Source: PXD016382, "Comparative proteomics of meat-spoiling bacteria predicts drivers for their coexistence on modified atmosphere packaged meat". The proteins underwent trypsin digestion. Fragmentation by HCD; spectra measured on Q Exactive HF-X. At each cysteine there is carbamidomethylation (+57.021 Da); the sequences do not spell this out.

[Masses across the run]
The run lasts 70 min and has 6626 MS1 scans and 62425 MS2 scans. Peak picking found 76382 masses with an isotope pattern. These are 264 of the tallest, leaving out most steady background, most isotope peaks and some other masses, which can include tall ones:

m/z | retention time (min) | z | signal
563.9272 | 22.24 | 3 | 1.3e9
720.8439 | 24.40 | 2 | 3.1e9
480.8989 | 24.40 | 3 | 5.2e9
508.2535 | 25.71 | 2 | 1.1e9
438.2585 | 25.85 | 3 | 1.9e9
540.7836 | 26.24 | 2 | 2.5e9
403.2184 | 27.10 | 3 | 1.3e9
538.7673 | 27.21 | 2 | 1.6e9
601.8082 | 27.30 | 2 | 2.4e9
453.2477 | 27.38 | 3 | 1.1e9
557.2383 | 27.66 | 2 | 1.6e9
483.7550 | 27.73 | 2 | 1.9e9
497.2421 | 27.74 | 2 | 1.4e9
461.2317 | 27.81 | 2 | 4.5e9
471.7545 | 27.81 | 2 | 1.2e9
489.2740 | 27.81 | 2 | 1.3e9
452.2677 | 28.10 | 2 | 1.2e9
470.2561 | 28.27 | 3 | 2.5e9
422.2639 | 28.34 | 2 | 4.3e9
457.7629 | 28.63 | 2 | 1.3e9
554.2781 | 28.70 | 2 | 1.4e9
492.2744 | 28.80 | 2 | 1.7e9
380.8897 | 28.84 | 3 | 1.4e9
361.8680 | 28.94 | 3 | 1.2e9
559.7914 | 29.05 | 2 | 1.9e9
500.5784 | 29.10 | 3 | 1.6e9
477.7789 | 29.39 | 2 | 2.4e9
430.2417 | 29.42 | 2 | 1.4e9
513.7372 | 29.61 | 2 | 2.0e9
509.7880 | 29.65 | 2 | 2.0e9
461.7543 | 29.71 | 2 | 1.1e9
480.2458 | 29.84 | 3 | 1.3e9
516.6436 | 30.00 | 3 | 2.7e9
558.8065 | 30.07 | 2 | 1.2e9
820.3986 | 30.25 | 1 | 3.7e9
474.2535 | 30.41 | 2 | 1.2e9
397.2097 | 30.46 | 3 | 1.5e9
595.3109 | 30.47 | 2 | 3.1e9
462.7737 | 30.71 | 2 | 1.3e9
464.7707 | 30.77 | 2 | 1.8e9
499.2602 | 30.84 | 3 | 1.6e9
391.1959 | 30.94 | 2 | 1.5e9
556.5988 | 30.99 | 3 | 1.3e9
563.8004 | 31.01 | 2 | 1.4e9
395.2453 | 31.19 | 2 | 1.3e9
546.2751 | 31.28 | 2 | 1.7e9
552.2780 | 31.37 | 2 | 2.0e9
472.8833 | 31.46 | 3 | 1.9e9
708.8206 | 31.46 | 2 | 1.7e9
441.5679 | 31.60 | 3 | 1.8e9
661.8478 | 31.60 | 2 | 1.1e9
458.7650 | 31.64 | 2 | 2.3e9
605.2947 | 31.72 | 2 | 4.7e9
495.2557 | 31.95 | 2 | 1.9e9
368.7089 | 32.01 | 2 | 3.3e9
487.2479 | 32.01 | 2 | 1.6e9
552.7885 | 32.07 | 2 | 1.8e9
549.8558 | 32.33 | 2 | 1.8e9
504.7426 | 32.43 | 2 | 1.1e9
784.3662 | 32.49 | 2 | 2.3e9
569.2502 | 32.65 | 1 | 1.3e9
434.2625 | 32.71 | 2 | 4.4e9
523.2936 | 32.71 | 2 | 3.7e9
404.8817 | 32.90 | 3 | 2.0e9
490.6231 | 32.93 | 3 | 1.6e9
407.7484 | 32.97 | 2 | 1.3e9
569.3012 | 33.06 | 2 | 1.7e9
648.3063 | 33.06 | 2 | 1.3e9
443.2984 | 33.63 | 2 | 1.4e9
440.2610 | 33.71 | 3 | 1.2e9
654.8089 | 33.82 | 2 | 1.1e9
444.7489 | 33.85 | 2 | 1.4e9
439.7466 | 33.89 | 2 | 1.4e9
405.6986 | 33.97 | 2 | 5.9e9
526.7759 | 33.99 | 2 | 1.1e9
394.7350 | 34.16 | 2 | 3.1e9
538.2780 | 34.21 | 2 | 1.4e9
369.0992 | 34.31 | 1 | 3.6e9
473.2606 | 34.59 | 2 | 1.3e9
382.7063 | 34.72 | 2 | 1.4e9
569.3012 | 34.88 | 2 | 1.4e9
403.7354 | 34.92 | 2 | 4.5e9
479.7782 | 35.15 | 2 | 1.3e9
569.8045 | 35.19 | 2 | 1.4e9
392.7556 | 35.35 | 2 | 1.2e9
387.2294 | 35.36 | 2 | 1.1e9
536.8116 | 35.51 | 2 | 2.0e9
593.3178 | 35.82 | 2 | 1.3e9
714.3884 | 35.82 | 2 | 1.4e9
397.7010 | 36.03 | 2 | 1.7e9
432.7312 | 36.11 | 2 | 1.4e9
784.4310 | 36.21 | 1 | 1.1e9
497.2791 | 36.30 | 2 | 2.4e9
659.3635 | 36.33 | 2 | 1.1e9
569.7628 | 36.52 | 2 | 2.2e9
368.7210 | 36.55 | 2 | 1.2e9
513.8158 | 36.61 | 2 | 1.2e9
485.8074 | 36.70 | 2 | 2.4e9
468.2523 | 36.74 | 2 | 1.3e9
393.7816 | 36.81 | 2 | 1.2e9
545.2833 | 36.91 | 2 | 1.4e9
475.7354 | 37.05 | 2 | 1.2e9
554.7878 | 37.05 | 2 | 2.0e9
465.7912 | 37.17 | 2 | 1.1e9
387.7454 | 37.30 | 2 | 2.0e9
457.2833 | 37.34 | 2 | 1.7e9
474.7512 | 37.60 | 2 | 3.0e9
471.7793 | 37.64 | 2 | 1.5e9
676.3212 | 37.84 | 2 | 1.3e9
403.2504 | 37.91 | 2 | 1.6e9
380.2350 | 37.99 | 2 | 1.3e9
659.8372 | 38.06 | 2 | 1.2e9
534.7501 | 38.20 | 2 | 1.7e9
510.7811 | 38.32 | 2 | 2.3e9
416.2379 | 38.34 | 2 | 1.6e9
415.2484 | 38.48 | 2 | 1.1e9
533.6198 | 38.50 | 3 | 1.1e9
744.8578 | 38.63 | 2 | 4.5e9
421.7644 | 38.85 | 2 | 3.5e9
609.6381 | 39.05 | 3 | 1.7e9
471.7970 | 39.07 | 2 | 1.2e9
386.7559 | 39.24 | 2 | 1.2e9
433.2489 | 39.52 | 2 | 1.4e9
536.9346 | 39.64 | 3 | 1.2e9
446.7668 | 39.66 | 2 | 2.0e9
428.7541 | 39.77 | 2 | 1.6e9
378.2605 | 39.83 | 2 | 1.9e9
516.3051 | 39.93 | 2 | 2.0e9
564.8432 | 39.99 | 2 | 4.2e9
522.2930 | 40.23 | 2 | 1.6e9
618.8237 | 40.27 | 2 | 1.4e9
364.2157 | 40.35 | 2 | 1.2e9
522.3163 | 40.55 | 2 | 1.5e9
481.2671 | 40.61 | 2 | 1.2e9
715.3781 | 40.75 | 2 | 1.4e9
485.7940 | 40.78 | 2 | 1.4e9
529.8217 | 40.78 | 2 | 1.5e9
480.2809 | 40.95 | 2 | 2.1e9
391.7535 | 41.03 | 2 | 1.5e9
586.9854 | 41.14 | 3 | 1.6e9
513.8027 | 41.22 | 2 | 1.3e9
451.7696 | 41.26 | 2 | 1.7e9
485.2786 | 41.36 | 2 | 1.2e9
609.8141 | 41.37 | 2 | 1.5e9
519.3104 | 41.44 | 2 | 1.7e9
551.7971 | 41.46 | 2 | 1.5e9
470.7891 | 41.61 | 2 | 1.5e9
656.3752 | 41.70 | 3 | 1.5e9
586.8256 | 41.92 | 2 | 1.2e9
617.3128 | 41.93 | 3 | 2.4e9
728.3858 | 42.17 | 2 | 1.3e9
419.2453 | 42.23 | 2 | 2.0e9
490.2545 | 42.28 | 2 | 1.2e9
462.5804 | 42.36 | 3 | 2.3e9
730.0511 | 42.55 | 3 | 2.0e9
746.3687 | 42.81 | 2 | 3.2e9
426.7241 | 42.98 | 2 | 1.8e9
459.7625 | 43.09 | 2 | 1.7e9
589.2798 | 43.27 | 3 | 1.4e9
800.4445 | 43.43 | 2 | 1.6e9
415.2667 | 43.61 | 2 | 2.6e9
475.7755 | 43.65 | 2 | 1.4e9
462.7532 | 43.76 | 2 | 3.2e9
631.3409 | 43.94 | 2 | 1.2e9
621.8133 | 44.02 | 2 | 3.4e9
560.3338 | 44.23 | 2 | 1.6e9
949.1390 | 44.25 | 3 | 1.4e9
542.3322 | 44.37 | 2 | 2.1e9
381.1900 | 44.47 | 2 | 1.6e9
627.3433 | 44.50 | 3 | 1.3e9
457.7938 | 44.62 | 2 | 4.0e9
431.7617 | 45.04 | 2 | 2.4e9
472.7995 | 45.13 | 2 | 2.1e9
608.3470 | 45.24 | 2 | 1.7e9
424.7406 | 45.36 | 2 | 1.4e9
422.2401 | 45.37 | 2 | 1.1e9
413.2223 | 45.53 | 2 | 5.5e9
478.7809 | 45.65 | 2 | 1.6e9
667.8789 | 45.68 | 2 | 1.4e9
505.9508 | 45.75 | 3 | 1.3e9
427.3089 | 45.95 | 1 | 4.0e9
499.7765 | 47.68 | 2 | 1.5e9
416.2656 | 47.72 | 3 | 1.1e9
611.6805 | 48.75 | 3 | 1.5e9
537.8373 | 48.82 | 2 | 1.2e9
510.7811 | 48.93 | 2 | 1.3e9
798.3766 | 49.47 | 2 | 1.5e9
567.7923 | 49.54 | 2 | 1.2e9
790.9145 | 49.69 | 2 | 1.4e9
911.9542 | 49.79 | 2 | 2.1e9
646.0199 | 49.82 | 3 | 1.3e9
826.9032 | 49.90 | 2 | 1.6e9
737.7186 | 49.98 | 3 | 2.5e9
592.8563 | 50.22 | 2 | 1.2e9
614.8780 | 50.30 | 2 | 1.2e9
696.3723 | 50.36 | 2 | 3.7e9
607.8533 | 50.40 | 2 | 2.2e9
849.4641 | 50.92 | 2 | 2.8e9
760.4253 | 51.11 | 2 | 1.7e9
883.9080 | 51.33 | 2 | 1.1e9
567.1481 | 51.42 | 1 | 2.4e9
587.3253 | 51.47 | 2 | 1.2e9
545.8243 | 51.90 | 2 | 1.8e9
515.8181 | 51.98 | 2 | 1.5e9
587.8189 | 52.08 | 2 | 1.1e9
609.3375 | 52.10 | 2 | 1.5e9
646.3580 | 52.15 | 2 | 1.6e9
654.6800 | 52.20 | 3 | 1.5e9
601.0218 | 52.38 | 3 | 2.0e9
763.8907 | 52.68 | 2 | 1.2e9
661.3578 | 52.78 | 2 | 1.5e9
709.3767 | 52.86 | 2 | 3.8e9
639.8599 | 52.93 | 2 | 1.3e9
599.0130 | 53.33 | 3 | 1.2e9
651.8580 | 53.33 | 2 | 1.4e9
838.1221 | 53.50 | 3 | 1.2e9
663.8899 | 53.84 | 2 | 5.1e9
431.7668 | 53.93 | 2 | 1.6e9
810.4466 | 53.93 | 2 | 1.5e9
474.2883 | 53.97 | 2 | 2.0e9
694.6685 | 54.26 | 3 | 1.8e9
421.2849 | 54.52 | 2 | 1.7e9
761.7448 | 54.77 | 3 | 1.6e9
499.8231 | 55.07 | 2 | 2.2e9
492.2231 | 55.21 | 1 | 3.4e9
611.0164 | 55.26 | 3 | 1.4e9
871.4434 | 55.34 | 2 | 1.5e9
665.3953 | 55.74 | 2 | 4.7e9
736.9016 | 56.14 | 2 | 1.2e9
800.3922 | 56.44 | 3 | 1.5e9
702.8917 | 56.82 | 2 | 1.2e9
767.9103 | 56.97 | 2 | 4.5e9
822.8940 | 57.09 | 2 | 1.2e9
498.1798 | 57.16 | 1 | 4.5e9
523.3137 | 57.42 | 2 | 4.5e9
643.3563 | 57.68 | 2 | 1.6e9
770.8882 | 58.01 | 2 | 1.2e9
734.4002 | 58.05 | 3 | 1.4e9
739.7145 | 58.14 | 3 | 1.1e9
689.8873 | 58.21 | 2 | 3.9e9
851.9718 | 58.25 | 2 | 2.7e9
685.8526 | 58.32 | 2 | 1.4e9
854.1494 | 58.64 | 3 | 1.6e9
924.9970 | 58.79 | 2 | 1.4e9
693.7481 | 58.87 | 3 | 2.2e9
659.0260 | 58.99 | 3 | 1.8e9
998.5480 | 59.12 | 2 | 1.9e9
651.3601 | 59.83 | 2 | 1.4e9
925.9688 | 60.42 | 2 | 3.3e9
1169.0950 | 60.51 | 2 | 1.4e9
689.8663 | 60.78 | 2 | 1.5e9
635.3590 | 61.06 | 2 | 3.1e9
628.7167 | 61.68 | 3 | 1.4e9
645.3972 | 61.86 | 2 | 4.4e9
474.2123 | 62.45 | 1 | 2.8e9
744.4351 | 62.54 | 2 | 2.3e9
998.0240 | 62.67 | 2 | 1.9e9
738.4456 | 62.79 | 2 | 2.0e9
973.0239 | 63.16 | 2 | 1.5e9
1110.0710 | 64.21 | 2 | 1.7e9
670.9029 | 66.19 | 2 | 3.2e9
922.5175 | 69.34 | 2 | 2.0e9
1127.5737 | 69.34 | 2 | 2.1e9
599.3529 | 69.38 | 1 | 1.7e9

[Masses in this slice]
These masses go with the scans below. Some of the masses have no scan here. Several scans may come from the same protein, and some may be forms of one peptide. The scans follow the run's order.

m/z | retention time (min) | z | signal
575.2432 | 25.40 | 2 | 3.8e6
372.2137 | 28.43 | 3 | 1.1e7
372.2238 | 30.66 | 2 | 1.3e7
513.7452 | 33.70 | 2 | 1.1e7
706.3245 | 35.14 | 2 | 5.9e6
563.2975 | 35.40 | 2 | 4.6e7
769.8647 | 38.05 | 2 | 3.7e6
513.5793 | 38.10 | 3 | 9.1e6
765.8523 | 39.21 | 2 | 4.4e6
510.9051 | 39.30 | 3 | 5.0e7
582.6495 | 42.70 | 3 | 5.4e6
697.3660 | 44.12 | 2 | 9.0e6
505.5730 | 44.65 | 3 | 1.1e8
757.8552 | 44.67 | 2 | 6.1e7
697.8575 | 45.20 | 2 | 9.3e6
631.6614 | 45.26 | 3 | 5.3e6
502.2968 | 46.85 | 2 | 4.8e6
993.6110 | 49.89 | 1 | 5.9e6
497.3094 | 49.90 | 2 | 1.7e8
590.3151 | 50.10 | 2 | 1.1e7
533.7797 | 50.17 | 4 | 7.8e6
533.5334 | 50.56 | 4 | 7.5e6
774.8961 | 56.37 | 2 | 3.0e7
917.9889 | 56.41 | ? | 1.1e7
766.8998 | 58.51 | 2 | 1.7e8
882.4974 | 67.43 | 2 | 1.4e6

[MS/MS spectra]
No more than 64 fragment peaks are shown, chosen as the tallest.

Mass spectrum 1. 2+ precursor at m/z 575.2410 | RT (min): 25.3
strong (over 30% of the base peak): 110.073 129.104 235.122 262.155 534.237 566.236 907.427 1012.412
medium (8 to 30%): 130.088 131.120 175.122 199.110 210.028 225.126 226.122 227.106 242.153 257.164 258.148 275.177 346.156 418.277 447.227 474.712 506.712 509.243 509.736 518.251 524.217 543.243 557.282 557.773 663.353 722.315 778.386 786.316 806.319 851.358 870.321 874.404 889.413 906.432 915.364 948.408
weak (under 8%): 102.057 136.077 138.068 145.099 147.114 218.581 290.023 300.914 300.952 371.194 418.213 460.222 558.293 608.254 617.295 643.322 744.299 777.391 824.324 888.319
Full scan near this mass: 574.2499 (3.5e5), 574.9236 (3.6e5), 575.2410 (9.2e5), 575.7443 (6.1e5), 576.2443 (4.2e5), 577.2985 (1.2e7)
Best hit: HPEFDM(+15.99)DSR (0.99)
From: Fructose-1,6-bisphosphatase class 3 (fbp, A0AAW9K4C8)
What each peak is: 262.155 = y2 | 110.073 = Imm-H | 235.122 = b2 | 566.236 = precursor-H2O++ | 1012.412 = y8 | 506.712 = y8++ | 543.243 = precursor-CH4SO++ | 346.156 = b3-H2O | 851.358 = y7-CH4SO | 915.364 = y7 | 786.316 = y6 | 722.315 = y6-CH4SO | 474.712 = y8-CH4SO++ | 199.110 = internal PE-CO | 524.217 = y4 | 227.106 = internal PE | 870.321 = b7-H2O | 175.122 = y1 | 460.222 = y4-CH4SO | 888.319 = b7 | 608.254 = b5-H2O | 102.057 = Imm-E

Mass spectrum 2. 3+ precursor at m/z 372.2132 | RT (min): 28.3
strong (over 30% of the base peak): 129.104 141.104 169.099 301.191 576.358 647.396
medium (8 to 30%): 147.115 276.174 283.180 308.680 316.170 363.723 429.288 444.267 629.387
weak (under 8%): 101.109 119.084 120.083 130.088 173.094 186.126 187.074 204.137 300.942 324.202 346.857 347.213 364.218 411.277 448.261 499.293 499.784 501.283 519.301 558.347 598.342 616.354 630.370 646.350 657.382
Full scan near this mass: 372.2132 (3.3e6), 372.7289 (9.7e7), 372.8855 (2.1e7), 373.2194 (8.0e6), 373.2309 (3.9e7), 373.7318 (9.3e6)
Best hit: IGESPIKADGK (0.60)
From: Fructose-1,6-bisphosphatase class 3 (fbp, A0AAW9K4C8), if the peptide is right
What each peak is: 147.115 = y1 | 204.137 = y2 | 130.088 = y1-NH3

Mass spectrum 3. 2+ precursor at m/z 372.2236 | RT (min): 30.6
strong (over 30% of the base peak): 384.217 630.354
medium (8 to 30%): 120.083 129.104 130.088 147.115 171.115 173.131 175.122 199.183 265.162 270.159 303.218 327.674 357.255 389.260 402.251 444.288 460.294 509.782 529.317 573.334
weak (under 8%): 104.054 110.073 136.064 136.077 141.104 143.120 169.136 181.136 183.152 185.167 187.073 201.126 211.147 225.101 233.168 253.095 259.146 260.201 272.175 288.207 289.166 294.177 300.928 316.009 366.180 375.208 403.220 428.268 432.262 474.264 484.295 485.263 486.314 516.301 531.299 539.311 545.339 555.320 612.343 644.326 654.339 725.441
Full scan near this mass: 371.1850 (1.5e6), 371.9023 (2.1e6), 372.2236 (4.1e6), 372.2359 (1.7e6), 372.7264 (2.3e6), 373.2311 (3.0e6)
Best hit: IGESPIK (0.99)
From: Fructose-1,6-bisphosphatase class 3 (fbp, A0AAW9K4C8)
What each peak is: 630.354 = y6 | 129.104 = y1-H2O | 357.255 = y3 | 444.288 = y4 | 147.115 = y1 | 573.334 = y5 | 171.115 = b2 | 130.088 = y1-NH3 | 143.120 = a2 | 612.343 = y6-H2O | 555.320 = y5-H2O | 260.201 = y2
Probably mixed in: KFIPVPEKR (3+, m/z 371.90): 175.122 = y1 | 303.218 = y2 | 389.260 = b3 | 432.262 = y3 | 486.314 = b4 | 529.317 = y4 | 725.441 = y6

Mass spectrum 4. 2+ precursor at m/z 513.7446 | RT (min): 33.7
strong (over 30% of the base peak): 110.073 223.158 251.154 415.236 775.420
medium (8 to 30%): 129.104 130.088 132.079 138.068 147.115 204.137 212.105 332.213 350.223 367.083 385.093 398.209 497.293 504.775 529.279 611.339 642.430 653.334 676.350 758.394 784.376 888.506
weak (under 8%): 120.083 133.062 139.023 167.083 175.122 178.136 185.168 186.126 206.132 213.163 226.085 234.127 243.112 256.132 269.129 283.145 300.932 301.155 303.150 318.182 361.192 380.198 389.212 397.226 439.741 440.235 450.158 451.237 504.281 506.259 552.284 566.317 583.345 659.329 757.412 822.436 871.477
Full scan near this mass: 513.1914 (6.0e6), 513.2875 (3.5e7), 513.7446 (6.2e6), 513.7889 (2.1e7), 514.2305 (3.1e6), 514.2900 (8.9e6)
Best hit: NQMTTFER (0.90)
From: Fructose-1,6-bisphosphatase class 3 (fbp, A0AAW9K4C8)
What each peak is: 784.376 = y6 | 653.334 = y5 | 243.112 = b2 | 226.085 = b2-NH3 | 175.122 = y1 | 552.284 = y4 | 120.083 = Imm-F | 451.237 = y3
Probably mixed in: HLVFNPNGK (2+, m/z 513.29): 147.115 = y1 | 204.137 = y2 | 251.154 = b2 | 318.182 = y3 | 350.223 = b3 | 415.236 = y4 | 497.293 = b4 | 529.279 = y5 | 611.339 = b5 | 676.350 = y6 | 775.420 = y7 | 822.436 = b7 | 888.506 = y8

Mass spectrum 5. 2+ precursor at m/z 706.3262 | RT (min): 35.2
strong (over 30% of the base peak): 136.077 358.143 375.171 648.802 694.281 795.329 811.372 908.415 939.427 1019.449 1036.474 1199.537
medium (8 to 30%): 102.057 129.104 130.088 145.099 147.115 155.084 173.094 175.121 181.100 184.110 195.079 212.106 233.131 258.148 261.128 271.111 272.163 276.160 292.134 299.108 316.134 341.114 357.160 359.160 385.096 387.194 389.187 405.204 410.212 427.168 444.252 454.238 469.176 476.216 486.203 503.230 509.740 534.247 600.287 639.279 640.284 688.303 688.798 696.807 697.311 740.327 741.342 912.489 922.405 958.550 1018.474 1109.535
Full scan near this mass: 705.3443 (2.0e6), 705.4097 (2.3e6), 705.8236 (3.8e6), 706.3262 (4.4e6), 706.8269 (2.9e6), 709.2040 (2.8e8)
Best hit: NPYQLTCEEEK picked at isotope +1 (0.99)
From: Fructose-1,6-bisphosphatase class 3 (fbp, A0AAW9K4C8)
What each peak is: 908.415 = y7 | 795.329 = y6 | 136.077 = Imm-Y | 1036.474 = y8 | 1019.449 = y8-NH3 | 375.171 = b3 | 648.802 = y10++ | 358.143 = b3-NH3 | 694.281 = y5 | 1199.537 = y9 | 184.110 = a2 | 147.115 = y1 | 357.160 = b3-H2O | 389.187 = internal PYQ | 212.106 = b2 | 129.104 = y1-H2O | 233.131 = internal PY-CO | 292.134 = internal YQ | 276.160 = y2 | 486.203 = b4-NH3 | 503.230 = b4 | 195.079 = b2-NH3 | 640.284 = y10-NH3++ | 258.148 = y2-H2O | 261.128 = internal PY | 405.204 = y3 | 102.057 = Imm-E | 697.311 = precursor-NH3++ | 534.247 = y4 | 387.194 = y3-H2O | 130.088 = y1-NH3 | 509.740 = y8-H2O++

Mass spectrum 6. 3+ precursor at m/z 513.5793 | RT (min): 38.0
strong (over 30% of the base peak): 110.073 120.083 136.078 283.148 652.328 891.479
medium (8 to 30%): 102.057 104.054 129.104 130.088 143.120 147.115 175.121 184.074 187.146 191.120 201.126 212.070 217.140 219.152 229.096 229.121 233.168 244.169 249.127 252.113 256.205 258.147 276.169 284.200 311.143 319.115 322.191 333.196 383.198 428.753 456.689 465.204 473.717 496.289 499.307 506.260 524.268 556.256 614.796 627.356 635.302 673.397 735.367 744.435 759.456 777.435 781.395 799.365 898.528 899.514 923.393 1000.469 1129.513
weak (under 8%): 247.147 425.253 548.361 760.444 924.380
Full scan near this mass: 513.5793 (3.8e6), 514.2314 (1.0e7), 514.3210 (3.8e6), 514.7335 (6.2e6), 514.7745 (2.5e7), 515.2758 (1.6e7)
Best hit: YFVEDEETHIEK (0.90)
From: Fructose-1,6-bisphosphatase class 3 (fbp, A0AAW9K4C8)
What each peak is: 136.078 = Imm-Y | 120.083 = Imm-F | 283.148 = a2 | 110.073 = Imm-H | 129.104 = y1-H2O | 147.115 = y1 | 1000.469 = y8 | 311.143 = b2 | 556.256 = y9-H2O++ | 1129.513 = y9 | 130.088 = y1-NH3 | 614.796 = y10++ | 102.057 = Imm-E | 627.356 = y5 | 258.147 = y2-H2O

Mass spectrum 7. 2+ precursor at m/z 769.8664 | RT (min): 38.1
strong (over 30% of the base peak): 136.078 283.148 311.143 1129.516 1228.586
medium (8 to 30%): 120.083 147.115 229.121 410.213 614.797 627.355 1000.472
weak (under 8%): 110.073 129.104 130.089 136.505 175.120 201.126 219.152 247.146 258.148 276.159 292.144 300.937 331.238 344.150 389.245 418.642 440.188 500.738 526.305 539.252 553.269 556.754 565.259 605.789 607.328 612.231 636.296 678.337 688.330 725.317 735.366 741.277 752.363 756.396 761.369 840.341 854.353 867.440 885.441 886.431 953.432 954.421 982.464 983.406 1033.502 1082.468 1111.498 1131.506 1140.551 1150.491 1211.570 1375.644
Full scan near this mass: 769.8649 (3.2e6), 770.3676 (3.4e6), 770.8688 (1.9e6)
Same neutral mass as scan 6, in a different charge state and at about the same time. Shared peaks include that scan's b2, y1, y5, y8, y9 and y10++.
Best hit: YFVEDEETHIEK (0.99)
From: Fructose-1,6-bisphosphatase class 3 (fbp, A0AAW9K4C8)
What each peak is: 283.148 = a2 | 311.143 = b2 | 136.078 = Imm-Y | 1228.586 = y10 | 1129.516 = y9 | 120.083 = Imm-F | 1000.472 = y8 | 614.797 = y10++ | 147.115 = y1 | 410.213 = b3 | 627.355 = y5 | 229.121 = internal VE | 885.441 = y7 | 219.152 = internal FV-CO | 526.305 = y4 | 129.104 = y1-H2O | 276.159 = y2 | 1111.498 = y9-H2O | 756.396 = y6 | 688.330 = y11++ | 389.245 = y3 | 201.126 = internal VE-CO | 258.148 = y2-H2O | 130.089 = y1-NH3 | 247.146 = internal FV | 110.073 = Imm-H | 565.259 = y9++ | 1375.644 = y11 | 982.464 = y8-H2O | 344.150 = internal VED | 500.738 = y8++ | 1150.491 = b9 | 867.440 = y7-H2O | 539.252 = b4 | 1211.570 = y10-NH3 | 605.789 = y10-H2O++

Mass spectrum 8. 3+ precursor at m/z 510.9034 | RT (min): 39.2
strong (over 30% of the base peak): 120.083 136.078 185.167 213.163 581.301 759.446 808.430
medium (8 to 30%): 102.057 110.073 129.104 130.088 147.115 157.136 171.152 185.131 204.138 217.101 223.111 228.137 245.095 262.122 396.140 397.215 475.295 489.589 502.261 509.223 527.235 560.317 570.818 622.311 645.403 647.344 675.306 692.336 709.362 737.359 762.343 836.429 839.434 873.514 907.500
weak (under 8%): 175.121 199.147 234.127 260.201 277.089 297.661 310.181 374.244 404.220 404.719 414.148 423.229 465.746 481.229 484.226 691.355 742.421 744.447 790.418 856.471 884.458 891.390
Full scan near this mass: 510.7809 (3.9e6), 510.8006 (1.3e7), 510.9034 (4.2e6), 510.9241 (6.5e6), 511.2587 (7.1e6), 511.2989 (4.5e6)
Best hit: EM(+15.99)HLLESYDSYK (0.99)
From: DNA-directed RNA polymerase subunit omega (rpoZ, A0AAW9K9V3)
What each peak is: 136.078 = Imm-Y | 129.104 = y1-H2O | 147.115 = y1 | 509.223 = b4-H2O | 762.343 = y6 | 692.336 = y11-H2O++ | 130.088 = y1-NH3 | 102.057 = a1 | 396.140 = b3-H2O | 397.215 = y3 | 110.073 = Imm-H | 675.306 = y5 | 622.311 = b5-H2O | 527.235 = b4 | 414.148 = b3 | 310.181 = y2 | 891.390 = y7 | 277.089 = b2
Probably mixed in: FNNGLTNLK (2+, m/z 510.78): 260.201 = y2 | 262.122 = b2 | 374.244 = y3 | 475.295 = y4 | 645.403 = y6 | 759.446 = y7

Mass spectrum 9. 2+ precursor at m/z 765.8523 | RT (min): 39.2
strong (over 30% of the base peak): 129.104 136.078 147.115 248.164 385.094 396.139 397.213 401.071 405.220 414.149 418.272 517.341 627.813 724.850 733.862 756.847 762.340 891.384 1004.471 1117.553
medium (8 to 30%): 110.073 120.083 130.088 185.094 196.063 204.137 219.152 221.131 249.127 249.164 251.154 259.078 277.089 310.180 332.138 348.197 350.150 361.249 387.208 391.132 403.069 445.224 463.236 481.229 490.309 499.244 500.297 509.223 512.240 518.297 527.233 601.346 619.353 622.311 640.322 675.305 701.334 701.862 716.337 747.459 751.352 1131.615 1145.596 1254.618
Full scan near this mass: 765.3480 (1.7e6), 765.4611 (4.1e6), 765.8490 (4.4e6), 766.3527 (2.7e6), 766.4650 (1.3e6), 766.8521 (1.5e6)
Same neutral mass as scan 8, at another charge and at about the same time. The peaks in common include scan 8's b3, b4, y1, y2, y3, y5, y6 and y7.
Best hit: EM(+15.99)HLLESYDSYK (0.99)
From: DNA-directed RNA polymerase subunit omega (rpoZ, A0AAW9K9V3)
What each peak is: 756.847 = precursor-H2O++ | 1004.471 = y8 | 627.813 = y10++ | 891.384 = y7 | 1117.553 = y9 | 147.115 = y1 | 397.213 = y3 | 762.340 = y6 | 396.139 = b3-H2O | 136.078 = Imm-Y | 129.104 = y1-H2O | 414.149 = b3 | 509.223 = b4-H2O | 110.073 = Imm-H | 350.150 = b3-CH4SO | 277.089 = b2 | 1254.618 = y10 | 527.233 = b4 | 130.088 = y1-NH3 | 310.180 = y2 | 251.154 = internal HL | 512.240 = y4 | 463.236 = b4-CH4SO | 622.311 = b5-H2O | 640.322 = b5 | 259.078 = b2-H2O | 751.352 = b6-H2O | 675.305 = y5 | 499.244 = a4 | 701.334 = y11++

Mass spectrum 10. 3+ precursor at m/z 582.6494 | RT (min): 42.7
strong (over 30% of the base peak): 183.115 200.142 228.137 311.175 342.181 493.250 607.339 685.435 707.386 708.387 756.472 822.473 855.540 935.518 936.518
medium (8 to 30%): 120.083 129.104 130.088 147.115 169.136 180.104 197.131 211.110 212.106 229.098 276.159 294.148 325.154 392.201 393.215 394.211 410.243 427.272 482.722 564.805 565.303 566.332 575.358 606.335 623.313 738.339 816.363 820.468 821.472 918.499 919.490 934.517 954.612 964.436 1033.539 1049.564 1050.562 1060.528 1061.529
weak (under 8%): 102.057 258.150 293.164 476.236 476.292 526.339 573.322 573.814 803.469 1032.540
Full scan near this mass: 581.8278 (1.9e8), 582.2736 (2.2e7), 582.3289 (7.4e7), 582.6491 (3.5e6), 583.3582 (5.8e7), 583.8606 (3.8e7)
Best hit: KEAIENEQDIVSTIR picked at isotope +1 (0.45)
From: Fructose-1,6-bisphosphatase class 3 (fbp, A0AAW9K4C8), if the peptide is right
What each peak is: 311.175 = b3-H2O | 575.358 = y5 | 258.150 = b2 | 476.292 = y4 | 803.469 = y7

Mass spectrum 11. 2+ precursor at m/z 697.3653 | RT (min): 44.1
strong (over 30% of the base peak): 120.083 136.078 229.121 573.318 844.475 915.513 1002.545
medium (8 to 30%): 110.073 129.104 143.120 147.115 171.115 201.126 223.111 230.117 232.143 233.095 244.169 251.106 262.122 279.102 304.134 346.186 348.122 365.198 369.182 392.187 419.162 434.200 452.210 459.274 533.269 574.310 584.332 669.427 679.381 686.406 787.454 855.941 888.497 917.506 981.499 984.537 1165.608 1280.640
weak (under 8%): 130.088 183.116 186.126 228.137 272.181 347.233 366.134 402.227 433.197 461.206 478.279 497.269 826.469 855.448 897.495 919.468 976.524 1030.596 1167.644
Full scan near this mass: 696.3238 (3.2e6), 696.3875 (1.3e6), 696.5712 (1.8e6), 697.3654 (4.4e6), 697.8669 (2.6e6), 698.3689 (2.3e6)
Best hit: IDYSAGTINLNGR (0.99)
From: Fructose-1,6-bisphosphatase class 3 (fbp, A0AAW9K4C8)
What each peak is: 844.475 = y8 | 136.078 = Imm-Y | 915.513 = y9 | 1002.545 = y10 | 229.121 = b2 | 573.318 = y5 | 686.406 = y6 | 787.454 = y7 | 1165.608 = y11 | 251.106 = internal YS | 201.126 = a2 | 346.186 = y3 | 1280.640 = y12 | 230.117 = internal AGT | 348.122 = internal DYS-H2O | 392.187 = b3 | 233.095 = internal YS-H2O | 223.111 = internal YS-CO | 279.102 = internal DY | 459.274 = y4 | 232.143 = y2 | 984.537 = y10-H2O | 826.469 = y8-H2O | 228.137 = internal IN | 461.206 = b4-H2O | 366.134 = internal DYS | 897.495 = y9-H2O

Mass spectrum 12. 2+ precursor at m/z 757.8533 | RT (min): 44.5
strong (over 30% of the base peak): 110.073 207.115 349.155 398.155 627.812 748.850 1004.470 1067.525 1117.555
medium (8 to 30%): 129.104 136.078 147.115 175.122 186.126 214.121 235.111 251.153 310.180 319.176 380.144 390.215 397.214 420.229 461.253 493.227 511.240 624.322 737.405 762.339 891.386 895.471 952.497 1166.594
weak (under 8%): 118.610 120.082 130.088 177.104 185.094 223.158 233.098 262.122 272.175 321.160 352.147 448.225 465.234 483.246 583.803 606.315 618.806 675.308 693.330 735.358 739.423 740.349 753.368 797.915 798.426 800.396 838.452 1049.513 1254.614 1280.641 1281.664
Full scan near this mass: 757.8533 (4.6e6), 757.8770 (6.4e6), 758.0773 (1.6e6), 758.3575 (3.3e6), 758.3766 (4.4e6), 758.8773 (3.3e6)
Relative to scan 8, the neutral mass is about 16.00 Da lighter. Recurring here: that scan's y1, y2, y3, y5, y6 and y7. Moved by the same mass: scan 8's b3 to 398.155, b4 to 511.240.
Best hit: EMHLLESYDSYK (0.99)
From: DNA-directed RNA polymerase subunit omega (rpoZ, A0AAW9K9V3)
What each peak is: 398.155 = b3 | 1004.470 = y8 | 627.812 = y10++ | 748.850 = precursor-H2O++ | 110.073 = Imm-H | 1117.555 = y9 | 380.144 = b3-H2O | 891.386 = y7 | 624.322 = b5 | 511.240 = b4 | 397.214 = y3 | 147.115 = y1 | 136.078 = Imm-Y | 762.339 = y6 | 493.227 = b4-H2O | 251.153 = internal HL | 129.104 = y1-H2O | 310.180 = y2 | 223.158 = internal HL-CO | 130.088 = y1-NH3 | 606.315 = b5-H2O | 233.098 = a2 | 753.368 = b6 | 483.246 = a4 | 675.308 = y5 | 1254.614 = y10 | 693.330 = y11++ | 618.806 = y10-H2O++ | 735.358 = b6-H2O

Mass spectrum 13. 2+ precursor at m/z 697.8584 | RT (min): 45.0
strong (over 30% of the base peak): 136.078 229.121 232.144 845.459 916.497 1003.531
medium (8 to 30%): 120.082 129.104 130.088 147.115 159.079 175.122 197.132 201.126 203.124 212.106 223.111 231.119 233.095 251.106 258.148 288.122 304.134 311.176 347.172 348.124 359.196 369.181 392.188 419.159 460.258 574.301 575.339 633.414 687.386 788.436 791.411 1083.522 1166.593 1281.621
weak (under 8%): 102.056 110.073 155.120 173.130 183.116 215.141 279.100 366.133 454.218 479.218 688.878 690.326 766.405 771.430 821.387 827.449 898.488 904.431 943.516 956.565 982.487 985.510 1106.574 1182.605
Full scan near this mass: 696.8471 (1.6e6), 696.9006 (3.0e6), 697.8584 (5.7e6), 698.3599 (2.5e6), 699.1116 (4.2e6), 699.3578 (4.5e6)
Compared with scan 11, this peptide measures about 0.99 Da heavier. Recurring here: scan 11's b2, b3 and y2. Moved by the same mass: that scan's y3 to 347.172, y4 to 460.258, y5 to 574.301, y6 to 687.386, y7 to 788.436.
Best hit: IDYSAGTINLN(+0.98)GR (0.99)
From: Fructose-1,6-bisphosphatase class 3 (fbp, A0AAW9K4C8)
What each peak is: 136.078 = Imm-Y | 845.459 = y8 | 232.144 = y2 | 1003.531 = y10 | 229.121 = b2 | 916.497 = y9 | 574.301 = y5 | 347.172 = y3 | 687.386 = y6 | 251.106 = internal YS | 788.436 = y7 | 201.126 = a2 | 1166.593 = y11 | 1281.621 = y12 | 159.079 = internal SA | 460.258 = y4 | 233.095 = internal YS-H2O | 348.124 = internal DYS-H2O | 175.122 = y1 | 197.132 = internal TI-H2O | 392.188 = b3 | 223.111 = internal YS-CO | 215.141 = internal TI | 827.449 = y8-H2O | 985.510 = y10-H2O | 479.218 = b4 | 279.100 = internal DY | 366.133 = internal DYS | 898.488 = y9-H2O

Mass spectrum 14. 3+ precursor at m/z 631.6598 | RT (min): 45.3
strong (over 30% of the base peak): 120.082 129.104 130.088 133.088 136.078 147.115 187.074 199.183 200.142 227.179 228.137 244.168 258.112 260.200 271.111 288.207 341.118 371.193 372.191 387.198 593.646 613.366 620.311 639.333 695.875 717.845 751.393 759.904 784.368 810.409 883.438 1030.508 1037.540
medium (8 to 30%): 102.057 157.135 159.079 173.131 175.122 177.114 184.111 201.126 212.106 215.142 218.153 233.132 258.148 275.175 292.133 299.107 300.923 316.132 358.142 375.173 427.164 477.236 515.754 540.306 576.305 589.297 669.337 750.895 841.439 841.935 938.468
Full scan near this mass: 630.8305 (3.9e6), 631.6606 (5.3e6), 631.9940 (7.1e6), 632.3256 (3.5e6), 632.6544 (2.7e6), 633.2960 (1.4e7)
Best hit: NPYQLTCEEEKLIQK (0.90)
From: Fructose-1,6-bisphosphatase class 3 (fbp, A0AAW9K4C8)
What each peak is: 129.104 = y1-H2O | 147.115 = y1 | 695.875 = y11++ | 136.078 = Imm-Y | 751.393 = y12-NH3++ | 639.333 = y10++ | 593.646 = y14+++ | 130.088 = y1-NH3 | 759.904 = y12++ | 258.148 = y2-NH3 | 841.935 = y13++ iso1 | 102.057 = Imm-E | 841.439 = y13++ | 275.175 = y2 | 375.173 = b3 | 184.111 = a2 | 750.895 = y12-H2O++ | 212.106 = b2 | 358.142 = b3-NH3
Probably mixed in: IIVQSFVGGTDK (2+, m/z 632.36): 227.179 = b2 | 477.236 = y5 | 576.305 = y6 | 810.409 = y8 | 938.468 = y9 | 1037.540 = y10

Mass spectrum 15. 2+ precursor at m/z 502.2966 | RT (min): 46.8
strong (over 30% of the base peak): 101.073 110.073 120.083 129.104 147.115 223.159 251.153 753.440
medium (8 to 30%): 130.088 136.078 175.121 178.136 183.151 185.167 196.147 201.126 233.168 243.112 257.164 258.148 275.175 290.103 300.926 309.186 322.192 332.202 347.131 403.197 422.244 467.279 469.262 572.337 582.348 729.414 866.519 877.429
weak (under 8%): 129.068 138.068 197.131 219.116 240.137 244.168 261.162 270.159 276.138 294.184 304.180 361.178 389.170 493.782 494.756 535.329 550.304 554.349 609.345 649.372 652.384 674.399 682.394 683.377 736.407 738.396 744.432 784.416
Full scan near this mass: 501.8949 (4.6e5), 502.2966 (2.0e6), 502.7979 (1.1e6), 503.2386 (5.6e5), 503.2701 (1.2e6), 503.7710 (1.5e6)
Best hit: HIAFLFQK (0.99)
From: Fructose-1,6-bisphosphatase class 3 (fbp, A0AAW9K4C8)
What each peak is: 120.083 = Imm-F | 223.159 = a2 | 110.073 = Imm-H | 129.104 = y1-H2O | 753.440 = y6 | 251.153 = b2 | 147.115 = y1 | 101.073 = Imm-Q | 322.192 = b3 | 582.348 = b5 | 258.148 = y2-NH3 | 130.088 = y1-NH3 | 233.168 = internal FL-CO | 469.262 = b4 | 729.414 = b6 | 332.202 = internal IAF | 275.175 = y2 | 422.244 = y3 | 866.519 = y7 | 257.164 = y2-H2O | 261.162 = internal FL | 304.180 = b3-H2O | 736.407 = y6-NH3 | 276.138 = internal FQ | 493.782 = precursor-NH3++ | 535.329 = y4 | 219.116 = internal AF | 554.349 = a5

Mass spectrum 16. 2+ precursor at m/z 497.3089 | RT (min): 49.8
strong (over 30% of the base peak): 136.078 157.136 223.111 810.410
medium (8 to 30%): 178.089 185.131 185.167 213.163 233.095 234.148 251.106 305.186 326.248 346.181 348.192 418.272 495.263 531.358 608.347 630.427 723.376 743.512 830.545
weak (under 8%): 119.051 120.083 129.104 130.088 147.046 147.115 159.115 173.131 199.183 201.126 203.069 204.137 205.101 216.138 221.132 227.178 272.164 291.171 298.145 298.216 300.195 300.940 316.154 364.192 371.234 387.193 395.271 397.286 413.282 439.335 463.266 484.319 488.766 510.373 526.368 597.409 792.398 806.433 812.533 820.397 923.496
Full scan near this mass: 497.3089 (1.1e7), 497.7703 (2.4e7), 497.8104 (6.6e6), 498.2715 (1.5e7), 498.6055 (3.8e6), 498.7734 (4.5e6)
Best hit: YSLVIIASK (0.98)
From: DNA-directed RNA polymerase subunit omega (rpoZ, A0AAW9K9V3)
What each peak is: 136.078 = Imm-Y | 223.111 = a2 | 743.512 = y7 | 531.358 = y5 | 630.427 = y6 | 830.545 = y8 | 251.106 = b2 | 305.186 = y3 | 418.272 = y4 | 346.181 = b3-H2O | 234.148 = y2 | 185.167 = internal LV-CO | 213.163 = internal LV | 326.248 = internal LVI | 233.095 = b2-H2O | 129.104 = y1-H2O | 300.195 = internal SLV | 147.115 = y1 | 413.282 = internal SLVI | 201.126 = y4-NH3++ | 397.286 = internal VIIA | 364.192 = b3 | 227.178 = internal II | 216.138 = y2-H2O | 298.216 = internal IIA | 130.088 = y1-NH3 | 439.335 = internal LVII | 199.183 = internal II-CO | 812.533 = y8-H2O | 463.266 = b4
Probably mixed in: ALSDLFGSGK (2+, m/z 497.77): 185.131 = b2 | 204.137 = y2 | 272.164 = b3 | 291.171 = y3 | 348.192 = y4 | 387.193 = b4 | 495.263 = y5 | 608.347 = y6 | 723.376 = y7 | 810.410 = y8 | 923.496 = y9

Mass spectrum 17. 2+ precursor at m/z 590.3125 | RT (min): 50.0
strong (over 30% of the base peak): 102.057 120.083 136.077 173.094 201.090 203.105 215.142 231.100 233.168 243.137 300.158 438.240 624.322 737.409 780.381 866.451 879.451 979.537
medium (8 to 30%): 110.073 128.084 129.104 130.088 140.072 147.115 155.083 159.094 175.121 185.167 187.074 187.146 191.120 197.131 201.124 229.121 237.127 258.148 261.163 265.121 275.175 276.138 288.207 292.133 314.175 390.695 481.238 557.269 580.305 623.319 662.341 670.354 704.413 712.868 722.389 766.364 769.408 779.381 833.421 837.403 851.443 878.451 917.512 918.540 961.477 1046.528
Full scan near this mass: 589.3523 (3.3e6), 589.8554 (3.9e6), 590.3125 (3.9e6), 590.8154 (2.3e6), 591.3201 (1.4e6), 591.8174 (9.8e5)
Best hit: AEIELWYQK (0.99)
From: Fructose-1,6-bisphosphatase class 3 (fbp, A0AAW9K4C8)
What each peak is: 201.090 = b2 | 173.094 = a2 | 866.451 = y6 | 102.057 = Imm-E | 737.409 = y5 | 624.322 = y4 | 438.240 = y3 | 979.537 = y7 | 136.077 = Imm-Y | 147.115 = y1 | 129.104 = y1-H2O | 275.175 = y2 | 258.148 = y2-NH3 | 314.175 = b3 | 130.088 = y1-NH3 | 159.094 = Imm-W

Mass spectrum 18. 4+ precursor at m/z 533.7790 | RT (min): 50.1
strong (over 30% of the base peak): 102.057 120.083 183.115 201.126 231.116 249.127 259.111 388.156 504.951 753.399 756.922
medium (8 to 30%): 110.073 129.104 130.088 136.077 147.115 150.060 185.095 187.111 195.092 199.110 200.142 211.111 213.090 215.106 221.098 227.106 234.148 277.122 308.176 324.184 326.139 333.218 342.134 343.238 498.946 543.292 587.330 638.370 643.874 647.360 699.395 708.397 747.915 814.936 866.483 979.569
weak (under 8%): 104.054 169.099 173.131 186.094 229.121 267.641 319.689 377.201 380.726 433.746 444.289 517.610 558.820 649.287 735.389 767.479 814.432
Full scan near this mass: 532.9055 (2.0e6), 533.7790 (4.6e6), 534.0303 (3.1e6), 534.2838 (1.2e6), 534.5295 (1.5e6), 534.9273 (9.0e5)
Best hit: EFEVDPEIGHIIN(+0.98)GHTPVK (0.99)
From: Fructose-1,6-bisphosphatase class 3 (fbp, A0AAW9K4C8)
What each peak is: 504.951 = y14+++ | 120.083 = Imm-F | 249.127 = a2 | 753.399 = y7 | 102.057 = a1 | 756.922 = y14++ | 259.111 = b2-H2O | 201.126 = internal EV-CO | 388.156 = b3-H2O | 343.238 = y3 | 866.483 = y8 | 147.115 = y1 | 129.104 = y1-H2O | 587.330 = y11++ | 643.874 = y12++ | 227.106 = internal PE | 211.111 = internal EV-H2O | 342.134 = internal DPE | 708.397 = y13++ | 185.095 = internal DP-CO | 308.176 = internal IGH | 543.292 = y15+++ | 277.122 = b2 | 638.370 = y6 | 187.111 = internal VD-CO | 199.110 = internal TP | 130.088 = y1-NH3 | 747.915 = y14-H2O++ | 215.106 = internal VD | 195.092 = internal GH | 647.360 = internal PEIGHI | 110.073 = Imm-H | 979.569 = y9 | 814.936 = y15++ iso1 | 213.090 = internal DP | 699.395 = y13-H2O++ | 735.389 = y7-H2O | 814.432 = y15++ | 444.289 = y4 | 558.820 = y10++ | 433.746 = y8++ | 377.201 = y7++ | 319.689 = y6++ | 229.121 = internal EV

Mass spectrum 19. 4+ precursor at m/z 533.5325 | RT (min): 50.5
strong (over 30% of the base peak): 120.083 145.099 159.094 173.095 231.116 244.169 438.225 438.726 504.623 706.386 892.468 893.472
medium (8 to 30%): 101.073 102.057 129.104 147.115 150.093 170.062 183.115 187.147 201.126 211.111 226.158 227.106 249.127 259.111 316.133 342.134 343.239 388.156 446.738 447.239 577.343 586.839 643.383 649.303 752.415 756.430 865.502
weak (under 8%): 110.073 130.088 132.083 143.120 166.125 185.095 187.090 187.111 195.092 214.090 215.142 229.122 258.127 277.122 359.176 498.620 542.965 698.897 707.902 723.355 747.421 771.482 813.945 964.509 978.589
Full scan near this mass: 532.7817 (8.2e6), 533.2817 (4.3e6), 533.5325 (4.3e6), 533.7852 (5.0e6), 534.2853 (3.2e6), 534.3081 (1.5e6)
Compared with scan 18, this peptide measures about 0.99 Da lighter. Recurring here: that scan's b2, y1 and y3. Moved by the same mass, divided by the ion's charge: that scan's y7 to 752.415, y8 to 865.502, y9 to 978.589, y11++ to 586.839, y12++ to 643.383.
Best hit: EFEVDPEIGHIINGHTPVK (0.95)
From: Fructose-1,6-bisphosphatase class 3 (fbp, A0AAW9K4C8)
What each peak is: 504.623 = y14+++ | 120.083 = Imm-F | 249.127 = a2 | 756.430 = y14++ | 102.057 = a1 | 343.239 = y3 | 259.111 = b2-H2O | 129.104 = y1-H2O | 147.115 = y1 | 586.839 = y11++ | 388.156 = b3-H2O | 643.383 = y12++ | 752.415 = y7 | 865.502 = y8 | 342.134 = internal DPE | 707.902 = y13++ | 130.088 = y1-NH3 | 698.897 = y13-H2O++ | 542.965 = y15+++ | 277.122 = b2 | 110.073 = Imm-H | 813.945 = y15++ | 747.421 = y14-H2O++ | 978.589 = y9
Probably mixed in: TAWESFVPK (2+, m/z 532.78): 173.095 = b2 | 244.169 = y2 | 359.176 = b3 | 577.343 = y5 | 706.386 = y6 | 892.468 = y7

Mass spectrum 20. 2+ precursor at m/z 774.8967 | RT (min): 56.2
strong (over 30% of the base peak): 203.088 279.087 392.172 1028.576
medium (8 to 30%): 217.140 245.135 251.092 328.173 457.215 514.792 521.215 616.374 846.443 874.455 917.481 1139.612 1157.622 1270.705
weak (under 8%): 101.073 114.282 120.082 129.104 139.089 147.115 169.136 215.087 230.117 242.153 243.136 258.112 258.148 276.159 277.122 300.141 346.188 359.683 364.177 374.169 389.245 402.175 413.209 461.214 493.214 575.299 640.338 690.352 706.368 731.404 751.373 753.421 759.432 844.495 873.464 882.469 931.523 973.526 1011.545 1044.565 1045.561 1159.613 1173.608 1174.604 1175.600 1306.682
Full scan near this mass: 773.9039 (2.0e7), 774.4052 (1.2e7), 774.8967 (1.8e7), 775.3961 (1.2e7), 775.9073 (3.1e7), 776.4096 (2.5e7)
Best hit: M(+15.99)MLEPSIDNLLEK (0.70); else MM(+15.99)LEPSIDNLLEK (0.30)
From: DNA-directed RNA polymerase subunit omega (rpoZ, A0AAW9K9V3)
What each peak is (top candidate): 1028.576 = y9 | 392.172 = b3 | 279.087 = b2 | 1157.622 = y10 | 521.215 = b4 | 1270.705 = y11 | 217.140 = internal ML-CO | 245.135 = internal ML | 328.173 = b3-CH4SO | 457.215 = b4-CH4SO | 1139.612 = y10-H2O | 514.792 = y9++ | 616.374 = y5 | 251.092 = a2 | 931.523 = y8 | 731.404 = y6 | 243.136 = internal LE | 640.338 = internal PSIDNL | 147.115 = y1 | 413.209 = internal PSID | 129.104 = y1-H2O | 215.087 = b2-CH4SO | 364.177 = a3 | 389.245 = y3 | 258.148 = y2-H2O | 1011.545 = y9-NH3 | 276.159 = y2 | 844.495 = y7

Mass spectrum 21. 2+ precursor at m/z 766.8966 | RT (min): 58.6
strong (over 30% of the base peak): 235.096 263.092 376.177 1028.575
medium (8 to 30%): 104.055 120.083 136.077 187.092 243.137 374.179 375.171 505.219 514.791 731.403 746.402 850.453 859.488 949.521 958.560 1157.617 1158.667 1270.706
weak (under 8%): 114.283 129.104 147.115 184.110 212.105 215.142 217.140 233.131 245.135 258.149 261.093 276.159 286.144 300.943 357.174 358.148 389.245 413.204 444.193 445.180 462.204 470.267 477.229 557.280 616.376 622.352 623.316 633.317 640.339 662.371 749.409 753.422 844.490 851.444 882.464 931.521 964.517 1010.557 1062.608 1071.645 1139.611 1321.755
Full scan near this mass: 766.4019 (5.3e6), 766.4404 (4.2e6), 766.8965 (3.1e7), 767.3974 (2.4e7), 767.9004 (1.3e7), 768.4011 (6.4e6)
Best hit: MMLEPSIDNLLEK (0.99)
From: DNA-directed RNA polymerase subunit omega (rpoZ, A0AAW9K9V3)
What each peak is: 1028.575 = y9 | 263.092 = b2 | 235.096 = a2 | 376.177 = b3 | 514.791 = y9++ | 243.137 = internal LE | 1157.617 = y10 | 1270.706 = y11 | 505.219 = b4 | 104.055 = Imm-M | 374.179 = internal MLE | 731.403 = y6 | 616.376 = y5 | 931.521 = y8 | 245.135 = internal ML | 147.115 = y1 | 215.142 = internal LE-CO | 276.159 = y2 | 389.245 = y3 | 1139.611 = y10-H2O | 477.229 = a4 | 217.140 = internal ML-CO | 640.339 = internal PSIDNL | 258.149 = y2-H2O | 844.490 = y7 | 1010.557 = y9-H2O | 129.104 = y1-H2O
Probably mixed in: GLDALLVTSPYNLR (2+, m/z 766.44): 286.144 = b3 | 470.267 = b5 | 662.371 = y5 | 749.409 = y6 | 850.453 = y7 | 949.521 = y8 | 1062.608 = y9

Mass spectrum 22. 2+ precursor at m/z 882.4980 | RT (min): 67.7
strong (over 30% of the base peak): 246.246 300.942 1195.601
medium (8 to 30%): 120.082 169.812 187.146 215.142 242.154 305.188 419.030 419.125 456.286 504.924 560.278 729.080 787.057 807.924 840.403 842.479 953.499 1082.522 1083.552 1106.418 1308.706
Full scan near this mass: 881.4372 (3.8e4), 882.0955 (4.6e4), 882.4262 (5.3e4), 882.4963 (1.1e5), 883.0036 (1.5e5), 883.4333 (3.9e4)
Best hit: TLIQLIELCEFVASK (0.90)
From: Fructose-1,6-bisphosphatase class 3 (fbp, A0AAW9K4C8)
What each peak is: 1195.601 = y10 | 215.142 = b2 | 1082.522 = y9 | 1308.706 = y11 | 187.146 = a2 | 953.499 = y8 | 456.286 = b4 | 840.403 = y7 | 120.082 = Imm-F | 305.188 = y3

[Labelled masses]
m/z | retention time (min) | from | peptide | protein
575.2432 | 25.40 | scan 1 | HPEFDM(+15.99)DSR | fbp
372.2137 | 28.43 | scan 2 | IGESPIKADGK (uncertain) | fbp, if the peptide is right
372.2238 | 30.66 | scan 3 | IGESPIK | fbp
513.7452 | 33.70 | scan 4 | NQMTTFER | fbp
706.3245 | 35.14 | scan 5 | NPYQLTCEEEK picked at isotope +1 | fbp
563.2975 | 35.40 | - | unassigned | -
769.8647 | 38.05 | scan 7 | YFVEDEETHIEK | fbp
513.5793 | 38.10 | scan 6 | YFVEDEETHIEK | fbp
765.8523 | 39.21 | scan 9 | EM(+15.99)HLLESYDSYK | rpoZ
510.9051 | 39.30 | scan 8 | EM(+15.99)HLLESYDSYK | rpoZ
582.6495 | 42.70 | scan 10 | KEAIENEQDIVSTIR picked at isotope +1 (only a guess) | fbp, if the peptide is right
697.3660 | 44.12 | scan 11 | IDYSAGTINLNGR | fbp
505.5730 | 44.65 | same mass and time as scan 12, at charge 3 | EMHLLESYDSYK | rpoZ
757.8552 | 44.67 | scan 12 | EMHLLESYDSYK | rpoZ
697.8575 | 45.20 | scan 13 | IDYSAGTINLN(+0.98)GR | fbp
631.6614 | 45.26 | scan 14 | NPYQLTCEEEKLIQK | fbp
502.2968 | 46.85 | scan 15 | HIAFLFQK | fbp
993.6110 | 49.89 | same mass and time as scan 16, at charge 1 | YSLVIIASK | rpoZ
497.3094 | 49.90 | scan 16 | YSLVIIASK | rpoZ
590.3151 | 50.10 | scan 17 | AEIELWYQK | fbp
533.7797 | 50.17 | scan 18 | EFEVDPEIGHIIN(+0.98)GHTPVK | fbp
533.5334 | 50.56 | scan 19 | EFEVDPEIGHIINGHTPVK | fbp
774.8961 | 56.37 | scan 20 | M(+15.99)MLEPSIDNLLEK (site uncertain) | rpoZ
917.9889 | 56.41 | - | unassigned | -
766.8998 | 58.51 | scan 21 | MMLEPSIDNLLEK | rpoZ
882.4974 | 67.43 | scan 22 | TLIQLIELCEFVASK | fbp

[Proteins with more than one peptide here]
- Scans 1, 3, 4, 5, 6, 7, 11, 13, 14, 15, 17, 18, 19 and 22: 11 peptides of Fructose-1,6-bisphosphatase class 3 (fbp, A0AAW9K4C8). These scans cover residues 105-128, 327-335, 341-353, 369-383, 397-404, 485-504, 524-542 and 545-551 of its 654 residues. Scans 2 and 10 may belong here too.
- Scans 8, 9, 12, 16, 20 and 21: 3 peptides of DNA-directed RNA polymerase subunit omega (rpoZ, A0AAW9K9V3). These scans cover residues 1-13, 18-26 and 35-46 of its 71 residues.